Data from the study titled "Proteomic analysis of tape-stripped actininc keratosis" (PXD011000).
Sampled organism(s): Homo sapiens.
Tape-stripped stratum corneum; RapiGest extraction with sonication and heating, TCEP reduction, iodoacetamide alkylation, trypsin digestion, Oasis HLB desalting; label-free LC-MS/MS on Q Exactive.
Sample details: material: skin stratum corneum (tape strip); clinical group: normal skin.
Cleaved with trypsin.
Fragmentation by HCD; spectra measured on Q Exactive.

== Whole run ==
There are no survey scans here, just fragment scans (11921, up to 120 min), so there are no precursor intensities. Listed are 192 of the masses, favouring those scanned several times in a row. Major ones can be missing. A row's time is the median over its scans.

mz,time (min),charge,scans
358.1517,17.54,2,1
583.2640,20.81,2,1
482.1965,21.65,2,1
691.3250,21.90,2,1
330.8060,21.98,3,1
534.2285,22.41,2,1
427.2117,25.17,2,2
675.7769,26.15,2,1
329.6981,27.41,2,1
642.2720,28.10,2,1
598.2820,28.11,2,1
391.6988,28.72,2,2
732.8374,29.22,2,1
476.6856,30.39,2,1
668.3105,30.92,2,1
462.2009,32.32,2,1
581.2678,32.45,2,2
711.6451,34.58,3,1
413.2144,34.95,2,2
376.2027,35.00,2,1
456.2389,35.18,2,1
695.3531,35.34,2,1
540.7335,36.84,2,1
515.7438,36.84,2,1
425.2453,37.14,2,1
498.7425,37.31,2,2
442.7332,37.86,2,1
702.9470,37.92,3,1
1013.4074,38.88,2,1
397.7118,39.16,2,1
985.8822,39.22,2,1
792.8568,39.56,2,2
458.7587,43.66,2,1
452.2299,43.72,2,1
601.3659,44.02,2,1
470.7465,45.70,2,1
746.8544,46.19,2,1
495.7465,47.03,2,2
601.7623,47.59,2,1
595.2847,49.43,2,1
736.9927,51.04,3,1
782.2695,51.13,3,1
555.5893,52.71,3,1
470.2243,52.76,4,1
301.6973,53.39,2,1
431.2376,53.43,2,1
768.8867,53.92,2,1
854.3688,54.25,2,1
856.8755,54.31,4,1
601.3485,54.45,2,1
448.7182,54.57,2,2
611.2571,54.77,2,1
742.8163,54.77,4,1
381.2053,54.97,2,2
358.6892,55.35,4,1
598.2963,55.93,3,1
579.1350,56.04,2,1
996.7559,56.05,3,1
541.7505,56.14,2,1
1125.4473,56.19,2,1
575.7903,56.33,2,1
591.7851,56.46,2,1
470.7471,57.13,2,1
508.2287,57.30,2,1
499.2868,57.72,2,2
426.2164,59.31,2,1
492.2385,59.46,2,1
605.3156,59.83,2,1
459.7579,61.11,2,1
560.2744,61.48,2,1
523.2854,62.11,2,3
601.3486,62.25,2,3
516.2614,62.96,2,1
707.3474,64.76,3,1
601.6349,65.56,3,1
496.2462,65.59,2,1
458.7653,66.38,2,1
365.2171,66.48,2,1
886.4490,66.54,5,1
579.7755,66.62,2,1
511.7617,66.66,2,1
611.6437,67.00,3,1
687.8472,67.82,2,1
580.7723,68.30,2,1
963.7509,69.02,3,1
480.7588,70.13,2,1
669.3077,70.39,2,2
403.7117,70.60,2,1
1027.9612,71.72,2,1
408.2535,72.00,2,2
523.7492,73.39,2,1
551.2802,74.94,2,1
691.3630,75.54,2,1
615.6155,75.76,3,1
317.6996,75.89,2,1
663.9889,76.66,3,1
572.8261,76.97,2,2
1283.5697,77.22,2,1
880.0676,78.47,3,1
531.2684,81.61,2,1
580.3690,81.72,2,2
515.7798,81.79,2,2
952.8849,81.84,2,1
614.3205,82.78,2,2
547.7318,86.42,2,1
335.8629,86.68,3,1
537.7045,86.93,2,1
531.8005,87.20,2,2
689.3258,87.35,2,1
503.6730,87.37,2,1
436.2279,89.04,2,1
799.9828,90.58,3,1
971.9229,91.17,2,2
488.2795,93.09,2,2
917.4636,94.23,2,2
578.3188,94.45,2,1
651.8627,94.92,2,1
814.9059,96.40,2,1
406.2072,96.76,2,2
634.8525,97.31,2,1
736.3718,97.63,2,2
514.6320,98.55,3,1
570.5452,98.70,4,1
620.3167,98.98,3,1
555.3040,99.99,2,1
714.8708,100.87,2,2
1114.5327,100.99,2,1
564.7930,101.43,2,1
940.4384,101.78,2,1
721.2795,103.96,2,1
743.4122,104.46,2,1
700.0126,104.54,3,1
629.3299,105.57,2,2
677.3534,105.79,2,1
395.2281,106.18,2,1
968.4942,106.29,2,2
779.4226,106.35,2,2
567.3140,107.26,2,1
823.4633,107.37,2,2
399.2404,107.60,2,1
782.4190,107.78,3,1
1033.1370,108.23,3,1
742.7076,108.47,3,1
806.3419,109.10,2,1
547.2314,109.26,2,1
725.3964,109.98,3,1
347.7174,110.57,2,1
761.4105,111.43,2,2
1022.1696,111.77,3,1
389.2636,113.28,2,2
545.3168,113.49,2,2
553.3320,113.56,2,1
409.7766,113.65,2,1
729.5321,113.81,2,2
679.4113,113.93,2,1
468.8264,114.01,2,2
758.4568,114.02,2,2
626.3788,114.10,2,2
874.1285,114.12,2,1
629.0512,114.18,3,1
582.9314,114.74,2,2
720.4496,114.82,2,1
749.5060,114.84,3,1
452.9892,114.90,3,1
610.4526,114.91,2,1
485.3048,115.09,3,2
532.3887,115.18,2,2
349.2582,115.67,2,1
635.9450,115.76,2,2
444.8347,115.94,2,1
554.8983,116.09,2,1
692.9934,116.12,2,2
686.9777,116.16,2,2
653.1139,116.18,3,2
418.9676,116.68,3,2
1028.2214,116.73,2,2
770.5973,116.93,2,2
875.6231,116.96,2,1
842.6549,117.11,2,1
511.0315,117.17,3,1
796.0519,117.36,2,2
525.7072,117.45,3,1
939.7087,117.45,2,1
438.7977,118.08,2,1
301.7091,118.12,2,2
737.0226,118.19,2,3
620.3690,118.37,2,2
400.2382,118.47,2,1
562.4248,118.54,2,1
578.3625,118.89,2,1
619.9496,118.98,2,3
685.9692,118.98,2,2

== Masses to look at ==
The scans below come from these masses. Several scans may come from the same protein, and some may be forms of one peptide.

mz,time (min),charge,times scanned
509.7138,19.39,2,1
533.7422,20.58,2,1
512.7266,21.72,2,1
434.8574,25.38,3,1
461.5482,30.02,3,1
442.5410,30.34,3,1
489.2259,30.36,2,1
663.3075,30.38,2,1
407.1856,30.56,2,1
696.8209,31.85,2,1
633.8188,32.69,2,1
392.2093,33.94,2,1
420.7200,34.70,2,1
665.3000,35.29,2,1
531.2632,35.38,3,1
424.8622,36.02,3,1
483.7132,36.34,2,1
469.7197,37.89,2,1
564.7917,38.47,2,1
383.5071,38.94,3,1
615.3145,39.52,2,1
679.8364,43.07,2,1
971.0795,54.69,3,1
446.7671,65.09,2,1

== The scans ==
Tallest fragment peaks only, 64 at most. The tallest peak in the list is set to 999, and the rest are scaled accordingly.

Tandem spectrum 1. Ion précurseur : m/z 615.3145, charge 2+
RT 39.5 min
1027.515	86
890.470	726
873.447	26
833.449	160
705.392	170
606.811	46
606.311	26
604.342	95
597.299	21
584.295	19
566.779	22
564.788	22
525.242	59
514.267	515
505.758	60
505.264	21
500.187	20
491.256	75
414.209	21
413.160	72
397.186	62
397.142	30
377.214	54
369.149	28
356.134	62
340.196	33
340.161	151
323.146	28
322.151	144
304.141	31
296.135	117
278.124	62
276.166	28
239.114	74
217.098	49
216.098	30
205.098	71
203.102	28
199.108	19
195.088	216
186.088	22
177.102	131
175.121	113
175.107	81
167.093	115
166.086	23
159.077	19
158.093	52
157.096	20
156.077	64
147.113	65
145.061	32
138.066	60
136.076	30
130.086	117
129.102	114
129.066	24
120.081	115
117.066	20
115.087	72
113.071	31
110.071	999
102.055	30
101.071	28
Call: TTHGQTINTTR
Probability correct: 0.99
From: Filaggrin-2 (FLG2, Q5D862)
Annotation: {"y1+": 175.121, "y2+": 276.166, "y3+": 377.214, "y4+": 491.256, "y5+": 604.342, "y6+": 705.392, "y7+": 833.449, "y8+": 890.470, "y9+": 1027.515, "y9++": 514.267, "y10++": 564.788, "b2+": 203.102, "b3+": 340.161, "b4+": 397.186, "b5+": 525.242, "y1-NH3+": 158.093, "y8-NH3+": 873.447, "y9-H2O++": 505.264, "y9-NH3++": 505.758, "b3-H2O+": 322.151, "a2+": 175.107, "precursor-H2O++": 606.311, "int HG-CO": 167.093, "int GQ": 186.088, "int HG": 195.088, "int NT": 216.098, "int TH": 239.114, "int THG-H2O": 278.124, "int THG": 296.135, "int HGQ": 323.146, "Imm-Q": 101.071, "Imm-H": 110.071}

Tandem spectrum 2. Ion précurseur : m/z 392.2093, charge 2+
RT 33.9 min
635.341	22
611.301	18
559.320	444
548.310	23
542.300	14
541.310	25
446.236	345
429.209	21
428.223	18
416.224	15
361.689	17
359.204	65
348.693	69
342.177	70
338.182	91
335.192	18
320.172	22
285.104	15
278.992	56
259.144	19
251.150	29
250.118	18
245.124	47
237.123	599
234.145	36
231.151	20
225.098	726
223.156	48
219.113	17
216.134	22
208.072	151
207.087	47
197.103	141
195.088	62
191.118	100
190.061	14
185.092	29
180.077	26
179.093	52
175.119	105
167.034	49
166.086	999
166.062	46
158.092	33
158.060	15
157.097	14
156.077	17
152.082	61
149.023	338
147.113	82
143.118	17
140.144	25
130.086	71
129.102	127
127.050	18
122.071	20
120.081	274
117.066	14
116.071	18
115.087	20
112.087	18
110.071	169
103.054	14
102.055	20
Call: SHISPSR
Probability correct: 0.98
From: Filaggrin-2 (FLG2, Q5D862)
Annotation: {"y1+": 175.119, "y3+": 359.204, "y4+": 446.236, "y5+": 559.320, "y6++": 348.693, "b2+": 225.098, "b3+": 338.182, "y1-NH3+": 158.092, "y2-NH3+": 245.124, "y3-NH3+": 342.177, "y4-H2O+": 428.223, "y4-NH3+": 429.209, "y5-H2O+": 541.310, "b2-H2O+": 207.087, "b3-H2O+": 320.172, "a2+": 197.103, "Imm-H": 110.071, "Imm-R-NH3": 112.087}

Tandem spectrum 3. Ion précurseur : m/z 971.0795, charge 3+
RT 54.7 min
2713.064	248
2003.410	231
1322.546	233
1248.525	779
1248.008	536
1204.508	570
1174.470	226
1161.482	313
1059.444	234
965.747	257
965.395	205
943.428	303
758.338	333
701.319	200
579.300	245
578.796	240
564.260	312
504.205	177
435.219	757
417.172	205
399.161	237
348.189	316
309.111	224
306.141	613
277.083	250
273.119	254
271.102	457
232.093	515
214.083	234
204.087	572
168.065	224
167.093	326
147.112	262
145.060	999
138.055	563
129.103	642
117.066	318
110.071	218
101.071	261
Call: SGSGQSSGFGQHGSGSGQSSGFGQH(+57.02)ESGSGK
Probability correct: 0.35
From: Filaggrin-2 (FLG2, Q5D862), if the peptide is right
Annotation: {"y1+": 147.112, "y4+": 348.189, "y5+": 435.219, "y6+": 564.260, "y7+": 758.338, "y9+": 943.428, "y25++": 1204.508, "y26++": 1248.008, "b2+": 145.060, "b3+": 232.093, "b5+": 417.172, "b6+": 504.205, "b13+": 1174.470, "y1-H2O+": 129.103, "b3-H2O+": 214.083, "b4-H2O+": 271.102, "b5-H2O+": 399.161, "a2+": 117.066, "precursor-NH3+++": 965.395, "int SGQ": 273.119, "Imm-Q": 101.071, "Imm-H": 110.071}

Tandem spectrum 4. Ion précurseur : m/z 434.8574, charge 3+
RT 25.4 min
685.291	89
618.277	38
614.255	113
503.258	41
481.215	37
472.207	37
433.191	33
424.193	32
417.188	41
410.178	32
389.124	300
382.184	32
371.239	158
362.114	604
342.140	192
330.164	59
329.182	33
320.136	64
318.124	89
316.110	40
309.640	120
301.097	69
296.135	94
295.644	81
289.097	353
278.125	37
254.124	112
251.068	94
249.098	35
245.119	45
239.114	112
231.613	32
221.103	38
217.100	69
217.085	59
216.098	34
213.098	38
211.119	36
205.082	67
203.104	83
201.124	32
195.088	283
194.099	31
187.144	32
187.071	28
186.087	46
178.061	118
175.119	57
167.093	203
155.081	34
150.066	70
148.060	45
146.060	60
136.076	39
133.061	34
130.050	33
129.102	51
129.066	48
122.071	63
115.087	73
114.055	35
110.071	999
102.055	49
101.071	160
Call: GHTHGQAGSQHGE
Probability correct: 0.99
From: Filaggrin-2 (FLG2, Q5D862)
Annotation: {"y1+": 148.060, "y2+": 205.082, "y3+": 342.140, "y6+": 614.255, "y7+": 685.291, "b2+": 195.088, "b3+": 296.135, "b4+": 433.191, "b4++": 217.100, "b6+": 618.277, "b6++": 309.640, "b9++": 417.188, "b10++": 481.215, "y1-H2O+": 130.050, "y2-H2O+": 187.071, "b3-H2O+": 278.125, "b5-H2O+": 472.207, "a2+": 167.093, "int AG": 129.066, "int GQ": 186.087, "int HT-CO": 211.119, "int SQ": 216.098, "int HT-H2O": 221.103, "int HT": 239.114, "int GSQH": 410.178, "int THGQ": 424.193, "Imm-Q": 101.071, "Imm-E": 102.055, "Imm-H": 110.071}

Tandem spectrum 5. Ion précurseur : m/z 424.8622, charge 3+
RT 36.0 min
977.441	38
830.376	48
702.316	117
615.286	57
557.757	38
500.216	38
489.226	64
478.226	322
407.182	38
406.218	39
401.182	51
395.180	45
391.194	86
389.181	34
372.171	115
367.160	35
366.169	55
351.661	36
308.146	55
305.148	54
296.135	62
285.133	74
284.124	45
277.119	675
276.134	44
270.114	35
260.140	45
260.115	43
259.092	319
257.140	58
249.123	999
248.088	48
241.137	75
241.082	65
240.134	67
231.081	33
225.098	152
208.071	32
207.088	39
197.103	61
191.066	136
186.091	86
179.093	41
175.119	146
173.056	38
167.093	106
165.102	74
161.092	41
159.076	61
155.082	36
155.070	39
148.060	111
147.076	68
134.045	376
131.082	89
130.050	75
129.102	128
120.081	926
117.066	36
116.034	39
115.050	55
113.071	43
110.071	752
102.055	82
Call: ASHFQSHSSER
Probability correct: 0.99
From: Filaggrin-2 (FLG2, Q5D862)
Annotation: {"y1+": 175.119, "y3+": 391.194, "y4+": 478.226, "y5+": 615.286, "y5++": 308.146, "y6+": 702.316, "y6++": 351.661, "y7+": 830.376, "y8+": 977.441, "y8++": 489.226, "y9++": 557.757, "y9+++": 372.171, "y10+++": 401.182, "b2+": 159.076, "b3+": 296.135, "y7-NH3++": 407.182, "a2+": 131.082, "Imm-E": 102.055, "Imm-H": 110.071, "Imm-F": 120.081}

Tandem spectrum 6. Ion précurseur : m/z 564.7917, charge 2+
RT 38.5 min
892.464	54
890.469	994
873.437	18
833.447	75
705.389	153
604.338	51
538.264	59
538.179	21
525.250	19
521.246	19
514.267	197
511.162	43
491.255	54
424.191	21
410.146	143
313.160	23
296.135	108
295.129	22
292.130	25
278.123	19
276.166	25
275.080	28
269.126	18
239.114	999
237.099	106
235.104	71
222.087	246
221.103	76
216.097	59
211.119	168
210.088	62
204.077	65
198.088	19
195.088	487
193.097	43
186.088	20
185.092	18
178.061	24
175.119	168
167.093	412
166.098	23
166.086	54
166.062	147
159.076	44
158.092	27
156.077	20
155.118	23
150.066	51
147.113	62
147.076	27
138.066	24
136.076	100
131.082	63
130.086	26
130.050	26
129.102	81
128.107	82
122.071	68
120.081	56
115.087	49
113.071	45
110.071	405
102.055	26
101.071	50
Compared with scan 1, this peptide measures about 101.05 Da lighter. Shared peaks include that scan's y1+, y2+, y4+, y5+, y6+, y7+, y8+ and y9++. Moved by the same mass: that scan's b3+ to 239.114 (b2+ here), b4+ to 296.135 (b3+ here), b5+ to 424.191 (b4+ here).
Call: THGQTINTTR
Probability correct: 0.99
From: Filaggrin-2 (FLG2, Q5D862)
Annotation: {"y1+": 175.119, "y2+": 276.166, "y4+": 491.255, "y5+": 604.338, "y6+": 705.389, "y7+": 833.447, "y8+": 890.469, "y9++": 514.267, "b2+": 239.114, "b3+": 296.135, "b4+": 424.191, "y1-NH3+": 158.092, "y8-NH3+": 873.437, "b2-H2O+": 221.103, "b3-H2O+": 278.123, "a2+": 211.119, "int HG-CO": 167.093, "int GQ": 186.088, "int HG": 195.088, "int NT-H2O": 198.088, "int NT": 216.097, "Imm-Q": 101.071, "Imm-H": 110.071}

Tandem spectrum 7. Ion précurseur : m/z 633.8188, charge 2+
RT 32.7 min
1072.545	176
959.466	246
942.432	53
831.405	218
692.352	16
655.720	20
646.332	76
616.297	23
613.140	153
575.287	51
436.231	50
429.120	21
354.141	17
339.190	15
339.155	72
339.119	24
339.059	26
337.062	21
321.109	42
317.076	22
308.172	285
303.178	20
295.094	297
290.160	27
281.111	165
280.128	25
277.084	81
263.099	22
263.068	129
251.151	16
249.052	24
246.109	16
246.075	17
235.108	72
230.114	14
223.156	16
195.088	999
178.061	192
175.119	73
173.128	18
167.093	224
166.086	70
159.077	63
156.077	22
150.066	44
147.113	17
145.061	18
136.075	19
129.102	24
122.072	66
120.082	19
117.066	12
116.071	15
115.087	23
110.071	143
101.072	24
Call: GHIQGQAGSQQR
Probability correct: 0.99
From: Filaggrin-2 (FLG2, Q5D862)
Annotation: {"y1+": 175.119, "y2+": 303.178, "y5+": 575.287, "y6+": 646.332, "y8+": 831.405, "y9+": 959.466, "y10+": 1072.545, "b2+": 195.088, "b3+": 308.172, "b4+": 436.231, "b7+": 692.352, "y9-NH3+": 942.432, "b3-H2O+": 290.160, "a2+": 167.093, "int GS-CO": 117.066, "int GS": 145.061, "int HI-CO": 223.156, "int HI": 251.151, "Imm-Q": 101.072, "Imm-H": 110.071}

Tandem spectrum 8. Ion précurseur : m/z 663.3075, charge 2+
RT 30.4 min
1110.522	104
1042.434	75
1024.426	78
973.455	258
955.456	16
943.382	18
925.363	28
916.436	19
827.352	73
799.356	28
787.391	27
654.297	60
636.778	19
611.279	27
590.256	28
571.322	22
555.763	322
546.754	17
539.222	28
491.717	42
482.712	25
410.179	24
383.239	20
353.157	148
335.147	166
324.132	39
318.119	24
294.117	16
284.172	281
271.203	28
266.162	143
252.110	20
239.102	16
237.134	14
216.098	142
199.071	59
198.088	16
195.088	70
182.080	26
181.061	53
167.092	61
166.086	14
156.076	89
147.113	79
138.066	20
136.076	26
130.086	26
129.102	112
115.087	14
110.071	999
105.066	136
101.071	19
Call: SQHGESESTVHK
Probability correct: 0.99
From: Filaggrin-2 (FLG2, Q5D862)
Annotation: {"y1+": 147.113, "y2+": 284.172, "y3+": 383.239, "y5+": 571.322, "y7+": 787.391, "y8+": 916.436, "y9+": 973.455, "y10+": 1110.522, "y10++": 555.763, "b2+": 216.098, "b3+": 353.157, "b4+": 410.179, "b5+": 539.222, "b9+": 943.382, "b10+": 1042.434, "b11++": 590.256, "y1-H2O+": 129.102, "y1-NH3+": 130.086, "y2-H2O+": 266.162, "y9-H2O+": 955.456, "y10-H2O++": 546.754, "y11-NH3++": 611.279, "b2-H2O+": 198.088, "b2-NH3+": 199.071, "b3-H2O+": 335.147, "b9-H2O+": 925.363, "b10-H2O+": 1024.426, "precursor-H2O++": 654.297, "int HG-CO": 167.092, "int HG": 195.088, "int VH": 237.134, "int HGE": 324.132, "Imm-Q": 101.071, "Imm-H": 110.071}

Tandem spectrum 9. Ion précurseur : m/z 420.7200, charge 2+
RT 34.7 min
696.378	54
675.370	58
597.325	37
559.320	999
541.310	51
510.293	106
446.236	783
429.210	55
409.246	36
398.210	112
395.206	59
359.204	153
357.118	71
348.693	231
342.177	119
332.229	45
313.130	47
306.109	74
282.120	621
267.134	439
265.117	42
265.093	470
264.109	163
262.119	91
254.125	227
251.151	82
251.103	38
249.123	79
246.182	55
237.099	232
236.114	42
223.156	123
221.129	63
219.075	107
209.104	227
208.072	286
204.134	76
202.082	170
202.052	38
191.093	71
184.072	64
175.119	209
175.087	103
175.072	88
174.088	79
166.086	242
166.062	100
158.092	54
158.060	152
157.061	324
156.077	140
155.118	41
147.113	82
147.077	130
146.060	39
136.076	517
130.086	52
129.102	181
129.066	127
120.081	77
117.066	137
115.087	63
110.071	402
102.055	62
Compared with scan 2, this peptide measures about 57.02 Da heavier. The peaks in common include that scan's y1+, y3+, y4+, y5+ and y6++. Moved by the same mass: scan 2's b2+ to 282.120, b3+ to 395.206.
Call: (+57.02)-SHISPSR
Probability correct: 0.85
From: Filaggrin-2 (FLG2, Q5D862)
Annotation: {"y1+": 175.119, "y3+": 359.204, "y4+": 446.236, "y5+": 559.320, "y6+": 696.378, "y6++": 348.693, "b2+": 282.120, "b3+": 395.206, "y1-NH3+": 158.092, "y3-NH3+": 342.177, "y4-NH3+": 429.210, "y5-H2O+": 541.310, "b2-H2O+": 264.109, "a1+": 117.066, "a2+": 254.125, "int HI-CO": 223.156, "int HI": 251.151, "Imm-H": 110.071}

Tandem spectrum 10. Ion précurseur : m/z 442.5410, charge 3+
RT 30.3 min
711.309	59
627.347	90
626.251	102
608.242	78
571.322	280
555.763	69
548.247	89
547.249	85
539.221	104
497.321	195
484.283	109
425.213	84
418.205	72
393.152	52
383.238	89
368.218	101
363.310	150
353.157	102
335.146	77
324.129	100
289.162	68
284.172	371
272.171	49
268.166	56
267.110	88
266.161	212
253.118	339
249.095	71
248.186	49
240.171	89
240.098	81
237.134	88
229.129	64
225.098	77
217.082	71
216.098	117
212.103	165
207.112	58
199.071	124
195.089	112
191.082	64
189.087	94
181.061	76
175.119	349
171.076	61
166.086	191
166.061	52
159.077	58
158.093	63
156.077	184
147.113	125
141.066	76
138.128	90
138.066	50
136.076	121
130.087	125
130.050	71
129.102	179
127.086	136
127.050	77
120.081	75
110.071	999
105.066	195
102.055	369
Same neutral mass as scan 8, in a different charge state and at about the same time. Shared peaks include scan 8's b2+, b3+, b5+, y1+, y2+, y3+, y5+ and y10++.
Call: SQHGESESTVHK
Probability correct: 0.99
From: Filaggrin-2 (FLG2, Q5D862)
Annotation: {"y1+": 147.113, "y2+": 284.172, "y3+": 383.238, "y4+": 484.283, "y5+": 571.322, "y10++": 555.763, "b2+": 216.098, "b3+": 353.157, "b5+": 539.221, "b6+": 626.251, "y1-H2O+": 129.102, "y1-NH3+": 130.087, "y2-H2O+": 266.161, "y10-NH3++": 547.249, "b2-NH3+": 199.071, "b3-H2O+": 335.146, "b4-NH3+": 393.152, "b6-H2O+": 608.242, "int HGE": 324.129, "int STVH": 425.213, "Imm-E": 102.055, "Imm-H": 110.071}

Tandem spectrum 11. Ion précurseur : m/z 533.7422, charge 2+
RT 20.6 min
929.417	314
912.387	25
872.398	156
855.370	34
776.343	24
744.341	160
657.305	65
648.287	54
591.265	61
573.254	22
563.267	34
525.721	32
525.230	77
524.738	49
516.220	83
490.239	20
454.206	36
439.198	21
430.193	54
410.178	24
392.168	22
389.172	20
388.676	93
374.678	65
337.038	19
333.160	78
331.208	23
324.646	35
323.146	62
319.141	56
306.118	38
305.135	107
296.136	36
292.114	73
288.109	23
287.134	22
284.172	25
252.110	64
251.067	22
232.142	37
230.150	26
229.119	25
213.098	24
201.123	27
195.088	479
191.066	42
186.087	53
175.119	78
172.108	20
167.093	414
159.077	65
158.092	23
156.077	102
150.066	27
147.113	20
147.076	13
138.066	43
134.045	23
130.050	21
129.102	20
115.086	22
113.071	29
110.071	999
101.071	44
Call: HGQSGSSGHGR
Probability correct: 0.99
From: Filaggrin-2 (FLG2, Q5D862)
Annotation: {"y1+": 175.119, "y2+": 232.142, "y7+": 657.305, "y8+": 744.341, "y9+": 872.398, "y10+": 929.417, "b2+": 195.088, "b3+": 323.146, "b4+": 410.178, "y1-NH3+": 158.092, "y9-NH3+": 855.370, "y10-NH3+": 912.387, "b3-H2O+": 305.135, "b3-NH3+": 306.118, "b4-H2O+": 392.168, "a2+": 167.093, "precursor-H2O++": 524.738, "precursor-NH3++": 525.230, "int GQ": 186.087, "int GHG": 252.110, "Imm-Q": 101.071, "Imm-H": 110.071}

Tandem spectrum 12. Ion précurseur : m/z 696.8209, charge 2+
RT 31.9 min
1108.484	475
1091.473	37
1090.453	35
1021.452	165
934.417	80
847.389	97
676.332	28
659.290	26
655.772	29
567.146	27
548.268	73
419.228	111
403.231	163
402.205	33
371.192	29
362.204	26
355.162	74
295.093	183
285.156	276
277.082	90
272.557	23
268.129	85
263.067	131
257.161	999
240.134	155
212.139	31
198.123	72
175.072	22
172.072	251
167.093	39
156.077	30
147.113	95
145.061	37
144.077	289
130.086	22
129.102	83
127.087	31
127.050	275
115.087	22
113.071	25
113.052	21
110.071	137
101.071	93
Call: GNLSSSGNQEGSQK
Probability correct: 0.99
From: Filaggrin-2 (FLG2, Q5D862)
Annotation: {"y1+": 147.113, "y3+": 362.204, "y4+": 419.228, "y5+": 548.268, "y6+": 676.332, "y8+": 847.389, "y9+": 934.417, "y10+": 1021.452, "y11+": 1108.484, "b2+": 172.072, "b3+": 285.156, "y1-H2O+": 129.102, "y1-NH3+": 130.086, "y4-NH3+": 402.205, "y6-NH3+": 659.290, "y11-NH3+": 1091.473, "b3-NH3+": 268.129, "b4-NH3+": 355.162, "a2+": 144.077, "a3+": 257.161, "int SG-H2O": 127.050, "int SG": 145.061, "int SS": 175.072, "Imm-Q": 101.071}

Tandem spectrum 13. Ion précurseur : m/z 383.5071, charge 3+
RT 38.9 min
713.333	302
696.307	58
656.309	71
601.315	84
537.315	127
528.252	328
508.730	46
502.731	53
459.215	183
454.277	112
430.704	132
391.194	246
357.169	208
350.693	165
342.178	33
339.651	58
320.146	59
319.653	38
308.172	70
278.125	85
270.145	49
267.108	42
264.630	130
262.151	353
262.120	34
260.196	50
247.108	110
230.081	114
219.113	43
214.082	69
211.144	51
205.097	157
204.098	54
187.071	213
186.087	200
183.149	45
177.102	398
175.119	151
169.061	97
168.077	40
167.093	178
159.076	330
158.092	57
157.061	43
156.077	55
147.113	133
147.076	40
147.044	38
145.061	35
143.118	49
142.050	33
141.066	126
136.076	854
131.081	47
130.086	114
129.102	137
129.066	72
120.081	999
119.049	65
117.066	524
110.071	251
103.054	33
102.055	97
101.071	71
Call: no peptide assigned

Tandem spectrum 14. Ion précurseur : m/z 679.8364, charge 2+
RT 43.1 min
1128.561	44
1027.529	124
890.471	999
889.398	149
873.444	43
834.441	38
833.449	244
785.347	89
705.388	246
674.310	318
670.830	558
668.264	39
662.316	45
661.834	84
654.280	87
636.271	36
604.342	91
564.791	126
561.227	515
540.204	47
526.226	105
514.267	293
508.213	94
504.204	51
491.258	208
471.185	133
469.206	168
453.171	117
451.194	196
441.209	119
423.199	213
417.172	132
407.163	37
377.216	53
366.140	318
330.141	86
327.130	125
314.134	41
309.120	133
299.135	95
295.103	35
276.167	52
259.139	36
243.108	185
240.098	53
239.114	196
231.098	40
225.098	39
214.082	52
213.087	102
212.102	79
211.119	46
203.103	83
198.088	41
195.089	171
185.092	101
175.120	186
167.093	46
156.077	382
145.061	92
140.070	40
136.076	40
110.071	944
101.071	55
Compared with scan 1, the neutral mass is about 129.04 Da heavier. Shared peaks include that scan's y4+, y5+, y6+, y7+, y8+, y9+, y9++ and y10++. Shifted by that mass: that scan's b3+ to 469.206 (b4+ here), b4+ to 526.226 (b5+ here), b5+ to 654.280 (b6+ here).
Call: ETTHGQTINTTR
Probability correct: 0.99
From: Filaggrin-2 (FLG2, Q5D862)
Annotation: {"y1+": 175.120, "y2+": 276.167, "y3+": 377.216, "y4+": 491.258, "y5+": 604.342, "y6+": 705.388, "y7+": 833.449, "y8+": 890.471, "y9+": 1027.529, "y9++": 514.267, "y10++": 564.791, "b2+": 231.098, "b4+": 469.206, "b5+": 526.226, "b6+": 654.280, "y2-NH3+": 259.139, "y8-NH3+": 873.444, "b2-H2O+": 213.087, "b3-H2O+": 314.134, "b4-H2O+": 451.194, "b5-H2O+": 508.213, "b6-H2O+": 636.271, "a2+": 203.103, "a4+": 441.209, "precursor-H2O++": 670.830, "int HG-CO": 167.093, "int HG": 195.089, "int TH-CO": 211.119, "int TH": 239.114, "Imm-Q": 101.071, "Imm-H": 110.071}

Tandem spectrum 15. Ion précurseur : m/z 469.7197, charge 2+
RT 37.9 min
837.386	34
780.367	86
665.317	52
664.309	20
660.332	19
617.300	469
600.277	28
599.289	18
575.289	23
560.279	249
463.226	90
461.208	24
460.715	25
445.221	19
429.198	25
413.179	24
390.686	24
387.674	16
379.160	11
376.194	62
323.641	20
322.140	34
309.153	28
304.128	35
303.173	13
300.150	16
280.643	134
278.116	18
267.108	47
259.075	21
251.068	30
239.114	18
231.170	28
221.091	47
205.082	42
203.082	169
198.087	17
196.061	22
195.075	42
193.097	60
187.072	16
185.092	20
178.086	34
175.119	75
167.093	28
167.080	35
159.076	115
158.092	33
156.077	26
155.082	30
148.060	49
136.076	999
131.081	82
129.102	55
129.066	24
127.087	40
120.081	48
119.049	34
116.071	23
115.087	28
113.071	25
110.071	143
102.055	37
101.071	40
Call: TGYGPSGGSR
Probability correct: 0.99
From: Filaggrin-2 (FLG2, Q5D862)
Annotation: {"y1+": 175.119, "y4+": 376.194, "y5+": 463.226, "y6+": 560.279, "y6++": 280.643, "y7+": 617.300, "y7++": 309.153, "y8+": 780.367, "y8++": 390.686, "y9+": 837.386, "b2+": 159.076, "b3+": 322.140, "b4+": 379.160, "y1-NH3+": 158.092, "y5-H2O+": 445.221, "y7-H2O+": 599.289, "y7-NH3+": 600.277, "y7-H2O++": 300.150, "b3-H2O+": 304.128, "a2+": 131.081, "precursor-H2O++": 460.715, "precursor-NH3++": 461.208, "int GP-CO": 127.087, "int GP": 155.082, "int PS-H2O": 167.080, "int PS": 185.092, "int GY-CO": 193.097, "int GY": 221.091, "int GYG": 278.116, "Imm-Y": 136.076}

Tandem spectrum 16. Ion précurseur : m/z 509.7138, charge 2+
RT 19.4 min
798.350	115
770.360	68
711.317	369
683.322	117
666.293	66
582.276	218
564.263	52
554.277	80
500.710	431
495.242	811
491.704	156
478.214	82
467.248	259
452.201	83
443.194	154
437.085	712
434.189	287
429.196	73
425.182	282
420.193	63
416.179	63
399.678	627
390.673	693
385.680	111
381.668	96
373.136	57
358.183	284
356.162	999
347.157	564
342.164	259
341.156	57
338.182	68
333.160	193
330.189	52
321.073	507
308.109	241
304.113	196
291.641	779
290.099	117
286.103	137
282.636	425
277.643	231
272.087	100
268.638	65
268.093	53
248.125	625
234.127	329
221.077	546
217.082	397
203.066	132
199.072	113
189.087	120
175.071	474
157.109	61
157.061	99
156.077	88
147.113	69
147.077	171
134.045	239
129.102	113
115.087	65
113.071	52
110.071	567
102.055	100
Call: RGSGHSESSD
Probability correct: 0.99
From: Filaggrin-2 (FLG2, Q5D862)
Annotation: {"y1+": 134.045, "y2+": 221.077, "y3+": 308.109, "b4+": 358.183, "b5+": 495.242, "b5++": 248.125, "b6+": 582.276, "b6++": 291.641, "b7+": 711.317, "b7++": 356.162, "b8+": 798.350, "b8++": 399.678, "b9++": 443.194, "y2-H2O+": 203.066, "y3-H2O+": 290.099, "b4-NH3+": 341.156, "b5-NH3+": 478.214, "b6-H2O+": 564.263, "b6-H2O++": 282.636, "b7-H2O++": 347.157, "b8-H2O++": 390.673, "b9-H2O++": 434.189, "a4+": 330.189, "a5+": 467.248, "a6+": 554.277, "a7+": 683.322, "precursor-H2O++": 500.710, "int SS-CO": 147.077, "int SS-H2O": 157.061, "int SS": 175.071, "int SE-CO": 189.087, "int SE-H2O": 199.072, "int SE": 217.082, "int SES-H2O": 286.103, "int SES": 304.113, "Imm-E": 102.055, "Imm-H": 110.071}

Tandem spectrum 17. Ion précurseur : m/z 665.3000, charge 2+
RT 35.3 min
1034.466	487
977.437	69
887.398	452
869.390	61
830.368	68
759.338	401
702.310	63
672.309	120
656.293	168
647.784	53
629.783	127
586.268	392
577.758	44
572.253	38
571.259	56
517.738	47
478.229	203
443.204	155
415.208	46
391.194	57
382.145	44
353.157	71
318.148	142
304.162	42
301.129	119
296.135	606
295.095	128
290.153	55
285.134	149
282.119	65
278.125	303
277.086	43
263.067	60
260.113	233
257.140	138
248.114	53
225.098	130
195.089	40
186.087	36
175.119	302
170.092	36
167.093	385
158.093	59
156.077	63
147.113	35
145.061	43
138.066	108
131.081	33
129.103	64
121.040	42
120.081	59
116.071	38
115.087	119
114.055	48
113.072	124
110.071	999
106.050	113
Against scan 5, the neutral mass is about 57.02 Da heavier. Recurring here: scan 5's b3+, y1+, y3+ and y4+. Shifted by that mass, divided by the ion's charge: that scan's y5+ to 672.309, y6+ to 759.338, y7+ to 887.398, y8+ to 1034.466, y8++ to 517.738.
Call: ASHFQSH(+57.02)SSER
Probability correct: 0.90
From: Filaggrin-2 (FLG2, Q5D862)
Annotation: {"y1+": 175.119, "y2+": 304.162, "y3+": 391.194, "y4+": 478.229, "y5+": 672.309, "y6+": 759.338, "y7+": 887.398, "y8+": 1034.466, "y8++": 517.738, "y9++": 586.268, "y10++": 629.783, "b3+": 296.135, "b4+": 443.204, "b5+": 571.259, "y1-NH3+": 158.093, "y7-H2O+": 869.390, "y9-NH3++": 577.758, "b3-H2O+": 278.125, "a2+": 131.081, "a4+": 415.208, "precursor-H2O++": 656.293, "int SH": 225.098, "int HF-CO": 257.140, "int SH(+57.02)": 282.119, "int HF": 285.134, "Imm-H": 110.071, "Imm-F": 120.081}

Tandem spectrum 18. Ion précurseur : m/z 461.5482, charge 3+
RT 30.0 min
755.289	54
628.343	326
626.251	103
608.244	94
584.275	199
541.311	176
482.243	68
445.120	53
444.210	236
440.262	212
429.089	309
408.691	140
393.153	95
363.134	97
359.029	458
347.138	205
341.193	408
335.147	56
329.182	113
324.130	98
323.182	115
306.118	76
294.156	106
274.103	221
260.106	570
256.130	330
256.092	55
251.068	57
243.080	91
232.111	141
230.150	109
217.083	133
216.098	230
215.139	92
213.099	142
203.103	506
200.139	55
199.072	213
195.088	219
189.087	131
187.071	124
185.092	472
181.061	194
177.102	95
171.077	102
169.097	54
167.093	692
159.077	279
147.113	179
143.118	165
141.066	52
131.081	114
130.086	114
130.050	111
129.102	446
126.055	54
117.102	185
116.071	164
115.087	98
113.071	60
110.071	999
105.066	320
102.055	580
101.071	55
Compared with scan 10, this peptide measures about 57.02 Da heavier. The peaks in common include scan 10's b2+, b6+ and y1+. Shifted by that mass, divided by the ion's charge: scan 10's y2+ to 341.193, y3+ to 440.262, y4+ to 541.311, y5+ to 628.343, y10++ to 584.275.
Call: SQHGESESTVH(+57.02)K
Probability correct: 0.90
From: Filaggrin-2 (FLG2, Q5D862)
Annotation: {"y1+": 147.113, "y2+": 341.193, "y3+": 440.262, "y4+": 541.311, "y5+": 628.343, "y10++": 584.275, "b2+": 216.098, "b6+": 626.251, "b7+": 755.289, "y1-H2O+": 129.102, "y1-NH3+": 130.086, "y2-H2O+": 323.182, "b2-NH3+": 199.072, "b3-H2O+": 335.147, "b4-NH3+": 393.153, "b6-H2O+": 608.244, "int GES-H2O": 256.092, "int GES": 274.103, "int HGE-H2O": 306.118, "int HGE": 324.130, "Imm-Q": 101.071, "Imm-E": 102.055, "Imm-H": 110.071}

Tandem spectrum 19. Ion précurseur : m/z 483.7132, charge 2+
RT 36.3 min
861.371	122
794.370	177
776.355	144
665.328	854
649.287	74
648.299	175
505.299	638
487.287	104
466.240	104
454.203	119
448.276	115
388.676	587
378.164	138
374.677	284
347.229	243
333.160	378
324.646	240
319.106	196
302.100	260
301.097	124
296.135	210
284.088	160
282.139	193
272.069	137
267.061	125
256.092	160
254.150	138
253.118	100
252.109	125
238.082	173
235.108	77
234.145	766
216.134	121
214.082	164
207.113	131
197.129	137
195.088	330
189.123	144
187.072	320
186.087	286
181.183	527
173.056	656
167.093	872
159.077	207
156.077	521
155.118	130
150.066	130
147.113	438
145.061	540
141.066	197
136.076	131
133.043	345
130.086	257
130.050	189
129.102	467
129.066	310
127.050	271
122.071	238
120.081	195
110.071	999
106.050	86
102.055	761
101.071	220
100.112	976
Call: DGEC(+57.02)GTLSK
Probability correct: 0.99
From: Filaggrin-2 (FLG2, Q5D862)
Annotation: {"y1+": 147.113, "y2+": 234.145, "y3+": 347.229, "y4+": 448.276, "y5+": 505.299, "y6+": 665.328, "y7+": 794.370, "b2+": 173.056, "b3+": 302.100, "y1-H2O+": 129.102, "y1-NH3+": 130.086, "y2-H2O+": 216.134, "y5-H2O+": 487.287, "y6-NH3+": 648.299, "y7-H2O+": 776.355, "b3-H2O+": 284.088, "a2+": 145.061, "int C(+57.02)GT-H2O": 301.097, "int C(+57.02)GT": 319.106, "Imm-E": 102.055, "Imm-C(cam)": 133.043}

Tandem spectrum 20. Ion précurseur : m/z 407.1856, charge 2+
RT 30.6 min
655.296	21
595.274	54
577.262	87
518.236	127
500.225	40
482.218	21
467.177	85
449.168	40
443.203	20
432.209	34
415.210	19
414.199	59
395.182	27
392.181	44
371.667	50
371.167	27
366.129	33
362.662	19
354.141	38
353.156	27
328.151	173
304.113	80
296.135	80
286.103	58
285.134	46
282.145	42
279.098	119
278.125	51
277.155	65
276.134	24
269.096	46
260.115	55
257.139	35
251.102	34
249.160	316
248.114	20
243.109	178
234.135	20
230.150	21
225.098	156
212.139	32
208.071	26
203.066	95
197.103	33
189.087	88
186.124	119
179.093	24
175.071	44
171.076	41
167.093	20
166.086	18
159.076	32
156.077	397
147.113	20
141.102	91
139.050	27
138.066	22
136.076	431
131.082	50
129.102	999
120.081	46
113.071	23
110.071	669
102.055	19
Relative to scan 5, this peptide measures about 459.21 Da lighter. Recurring here: that scan's b2+ and b3+. Moved by the same mass, divided by the ion's charge: scan 5's y5+ to 156.077 (y1+ here), y6+ to 243.109 (y2+ here), y7+ to 371.167 (y3+ here), y8+ to 518.236 (y4+ here), y9++ to 328.151 (y5++ here).
Call: ASHFQSH
Probability correct: 0.99
From: Filaggrin-2 (FLG2, Q5D862)
Annotation: {"y1+": 156.077, "y2+": 243.109, "y3+": 371.167, "y4+": 518.236, "y5+": 655.296, "y5++": 328.151, "y6++": 371.667, "b2+": 159.076, "b3+": 296.135, "b4+": 443.203, "y1-H2O+": 138.066, "y2-H2O+": 225.098, "y3-H2O+": 353.156, "y3-NH3+": 354.141, "y4-H2O+": 500.225, "y6-H2O++": 362.662, "b3-H2O+": 278.125, "a2+": 131.082, "a4+": 415.210, "Imm-H": 110.071, "Imm-F": 120.081}

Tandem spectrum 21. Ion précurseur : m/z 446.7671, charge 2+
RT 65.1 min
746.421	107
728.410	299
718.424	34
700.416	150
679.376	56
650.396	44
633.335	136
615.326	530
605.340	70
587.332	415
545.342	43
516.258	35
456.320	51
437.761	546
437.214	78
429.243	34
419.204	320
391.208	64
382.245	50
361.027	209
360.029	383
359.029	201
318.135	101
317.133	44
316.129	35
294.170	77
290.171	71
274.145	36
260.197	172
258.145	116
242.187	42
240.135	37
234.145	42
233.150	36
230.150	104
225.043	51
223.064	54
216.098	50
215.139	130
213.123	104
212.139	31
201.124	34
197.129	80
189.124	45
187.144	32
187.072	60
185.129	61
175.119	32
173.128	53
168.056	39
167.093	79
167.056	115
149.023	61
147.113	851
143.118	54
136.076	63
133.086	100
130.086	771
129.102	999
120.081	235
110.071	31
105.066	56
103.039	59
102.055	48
Call: ELH(+57.02)PVLK
Probability correct: 0.40
From: Filaggrin-2 (FLG2, Q5D862), if the peptide is right
Annotation: {"y1+": 147.113, "y2+": 260.197, "y4+": 456.320, "y5+": 650.396, "y6++": 382.245, "b3+": 437.214, "b5+": 633.335, "b6+": 746.421, "y1-H2O+": 129.102, "y1-NH3+": 130.086, "y2-H2O+": 242.187, "b3-H2O+": 419.204, "b4-H2O+": 516.258, "b5-H2O+": 615.326, "b6-H2O+": 728.410, "a1+": 102.055, "a2+": 215.139, "a5+": 605.340, "a6+": 718.424, "precursor-H2O++": 437.761, "int PV": 197.129, "int H(+57.02)PV": 391.208, "Imm-H": 110.071}

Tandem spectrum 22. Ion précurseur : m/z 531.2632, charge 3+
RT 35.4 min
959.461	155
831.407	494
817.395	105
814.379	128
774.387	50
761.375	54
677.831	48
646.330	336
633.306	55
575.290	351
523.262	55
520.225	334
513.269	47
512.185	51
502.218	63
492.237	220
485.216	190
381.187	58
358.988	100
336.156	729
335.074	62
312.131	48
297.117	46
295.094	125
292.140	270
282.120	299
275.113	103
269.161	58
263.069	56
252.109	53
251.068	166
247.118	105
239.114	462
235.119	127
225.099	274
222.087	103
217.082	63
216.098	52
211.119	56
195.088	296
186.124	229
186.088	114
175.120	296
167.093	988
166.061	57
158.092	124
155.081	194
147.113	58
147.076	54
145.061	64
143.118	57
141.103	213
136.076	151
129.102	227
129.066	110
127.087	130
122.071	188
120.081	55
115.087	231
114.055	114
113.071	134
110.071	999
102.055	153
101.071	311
Compared with scan 7, the neutral mass is about 325.14 Da heavier. Recurring here: scan 7's y1+, y5+, y6+, y8+ and y9+. Moved by the same mass: that scan's b2+ to 520.225 (b5+ here), b3+ to 633.306 (b6+ here), b4+ to 761.375 (b7+ here).
Call: THSGHIQGQAGSQQR
Probability correct: 0.99
From: Filaggrin-2 (FLG2, Q5D862)
Annotation: {"y1+": 175.120, "y5+": 575.290, "y6+": 646.330, "y7+": 774.387, "y8+": 831.407, "y9+": 959.461, "b2+": 239.114, "b5+": 520.225, "b6+": 633.306, "b7+": 761.375, "b7++": 381.187, "y1-NH3+": 158.092, "y8-NH3+": 814.379, "b5-H2O+": 502.218, "a2+": 211.119, "int AGS": 216.098, "int HSG": 282.120, "Imm-Q": 101.071, "Imm-H": 110.071}

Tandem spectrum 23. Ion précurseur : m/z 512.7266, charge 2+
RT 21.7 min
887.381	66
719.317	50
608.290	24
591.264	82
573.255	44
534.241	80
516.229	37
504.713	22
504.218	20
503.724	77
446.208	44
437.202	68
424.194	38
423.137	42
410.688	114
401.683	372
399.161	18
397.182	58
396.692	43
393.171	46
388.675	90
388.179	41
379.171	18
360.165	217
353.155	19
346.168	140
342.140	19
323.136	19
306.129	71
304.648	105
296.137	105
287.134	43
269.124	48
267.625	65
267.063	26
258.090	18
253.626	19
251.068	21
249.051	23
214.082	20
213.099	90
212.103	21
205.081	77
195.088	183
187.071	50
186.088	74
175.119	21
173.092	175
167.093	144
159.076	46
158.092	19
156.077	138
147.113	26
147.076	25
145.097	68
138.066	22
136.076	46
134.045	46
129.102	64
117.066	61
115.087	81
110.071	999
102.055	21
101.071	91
Call: HGTTHGQTAD
Probability correct: 0.99
From: Filaggrin-2 (FLG2, Q5D862)
Annotation: {"y1+": 134.045, "y2+": 205.081, "y3+": 306.129, "y9+": 887.381, "b2+": 195.088, "b3+": 296.137, "b4+": 397.182, "b5+": 534.241, "b5++": 267.625, "b6+": 591.264, "b7+": 719.317, "b7++": 360.165, "b8++": 410.688, "b9++": 446.208, "y2-H2O+": 187.071, "b4-H2O+": 379.171, "b5-H2O+": 516.229, "b6-H2O+": 573.255, "b6-H2O++": 287.134, "b8-H2O++": 401.683, "b9-H2O++": 437.202, "a2+": 167.093, "precursor-H2O++": 503.724, "precursor-NH3++": 504.218, "int TA-CO": 145.097, "int GQ-CO": 158.092, "int GT": 159.076, "int TA": 173.092, "int GQ": 186.088, "int THGQ": 424.194, "Imm-Q": 101.071, "Imm-H": 110.071}

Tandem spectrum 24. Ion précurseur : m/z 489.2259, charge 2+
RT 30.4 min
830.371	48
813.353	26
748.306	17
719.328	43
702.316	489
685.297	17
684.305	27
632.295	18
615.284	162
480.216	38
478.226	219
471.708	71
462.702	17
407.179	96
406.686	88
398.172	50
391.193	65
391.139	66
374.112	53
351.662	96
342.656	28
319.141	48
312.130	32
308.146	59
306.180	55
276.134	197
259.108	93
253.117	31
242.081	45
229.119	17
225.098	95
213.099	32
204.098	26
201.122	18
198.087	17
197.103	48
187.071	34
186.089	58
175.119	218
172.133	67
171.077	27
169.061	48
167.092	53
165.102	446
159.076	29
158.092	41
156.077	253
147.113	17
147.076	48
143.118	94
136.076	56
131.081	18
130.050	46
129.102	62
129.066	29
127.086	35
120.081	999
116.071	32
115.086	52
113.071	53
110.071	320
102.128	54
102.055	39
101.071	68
Relative to scan 5, this peptide measures about 295.13 Da lighter. The peaks in common include that scan's y1+, y3+, y4+, y5+, y5++, y6+, y6++ and y7+.
Call: FQSHSSER
Probability correct: 0.99
From: Filaggrin-2 (FLG2, Q5D862)
Annotation: {"y1+": 175.119, "y3+": 391.193, "y4+": 478.226, "y5+": 615.284, "y5++": 308.146, "y6+": 702.316, "y6++": 351.662, "y7+": 830.371, "b2+": 276.134, "y1-NH3+": 158.092, "y6-H2O+": 684.305, "y6-H2O++": 342.656, "y7-NH3+": 813.353, "y7-H2O++": 406.686, "y7-NH3++": 407.179, "b2-NH3+": 259.108, "precursor-H2O++": 480.216, "int SH-CO": 197.103, "int SH": 225.098, "int SHS": 312.130, "Imm-Q": 101.071, "Imm-E": 102.055, "Imm-H": 110.071, "Imm-F": 120.081}

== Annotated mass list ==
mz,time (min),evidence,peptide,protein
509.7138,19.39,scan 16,RGSGHSESSD,FLG2
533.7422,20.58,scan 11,HGQSGSSGHGR,FLG2
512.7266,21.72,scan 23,HGTTHGQTAD,FLG2
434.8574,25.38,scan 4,GHTHGQAGSQHGE,FLG2
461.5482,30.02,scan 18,SQHGESESTVH(+57.02)K,FLG2
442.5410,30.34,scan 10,SQHGESESTVHK,FLG2
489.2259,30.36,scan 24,FQSHSSER,FLG2
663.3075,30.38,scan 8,SQHGESESTVHK,FLG2
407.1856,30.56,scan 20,ASHFQSH,FLG2
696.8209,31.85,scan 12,GNLSSSGNQEGSQK,FLG2
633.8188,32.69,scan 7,GHIQGQAGSQQR,FLG2
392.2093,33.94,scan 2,SHISPSR,FLG2
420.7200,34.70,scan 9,(+57.02)-SHISPSR,FLG2
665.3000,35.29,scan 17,ASHFQSH(+57.02)SSER,FLG2
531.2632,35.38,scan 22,THSGHIQGQAGSQQR,FLG2
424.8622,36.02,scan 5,ASHFQSHSSER,FLG2
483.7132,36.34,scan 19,DGEC(+57.02)GTLSK,FLG2
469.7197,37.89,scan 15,TGYGPSGGSR,FLG2
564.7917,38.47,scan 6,THGQTINTTR,FLG2
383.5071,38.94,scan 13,unknown,-
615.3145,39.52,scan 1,TTHGQTINTTR,FLG2
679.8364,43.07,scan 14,ETTHGQTINTTR,FLG2
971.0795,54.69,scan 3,SGSGQSSGFGQHGSGSGQSSGFGQH(+57.02)ESGSGK (only a guess),"FLG2, if the peptide is right"
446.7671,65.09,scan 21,ELH(+57.02)PVLK (only a guess),"FLG2, if the peptide is right"

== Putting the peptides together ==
- Scans 1, 2, 4, 5, 6, 7, 8, 9, 10, 11, 12, 14, 15, 16, 17, 18, 19, 20, 22, 23 and 24: 17 peptides of Filaggrin-2 (FLG2, Q5D862). These scans cover residues 22-30, 166-179, 211-217, 1237-1248, 1420-1429, 1823-1835, 1906-1917, 1994-2003, 2208-2218, 2270-2284, 2325-2335 and 2359-2368 of its 2391 residues. Scans 3 and 21 may belong here too.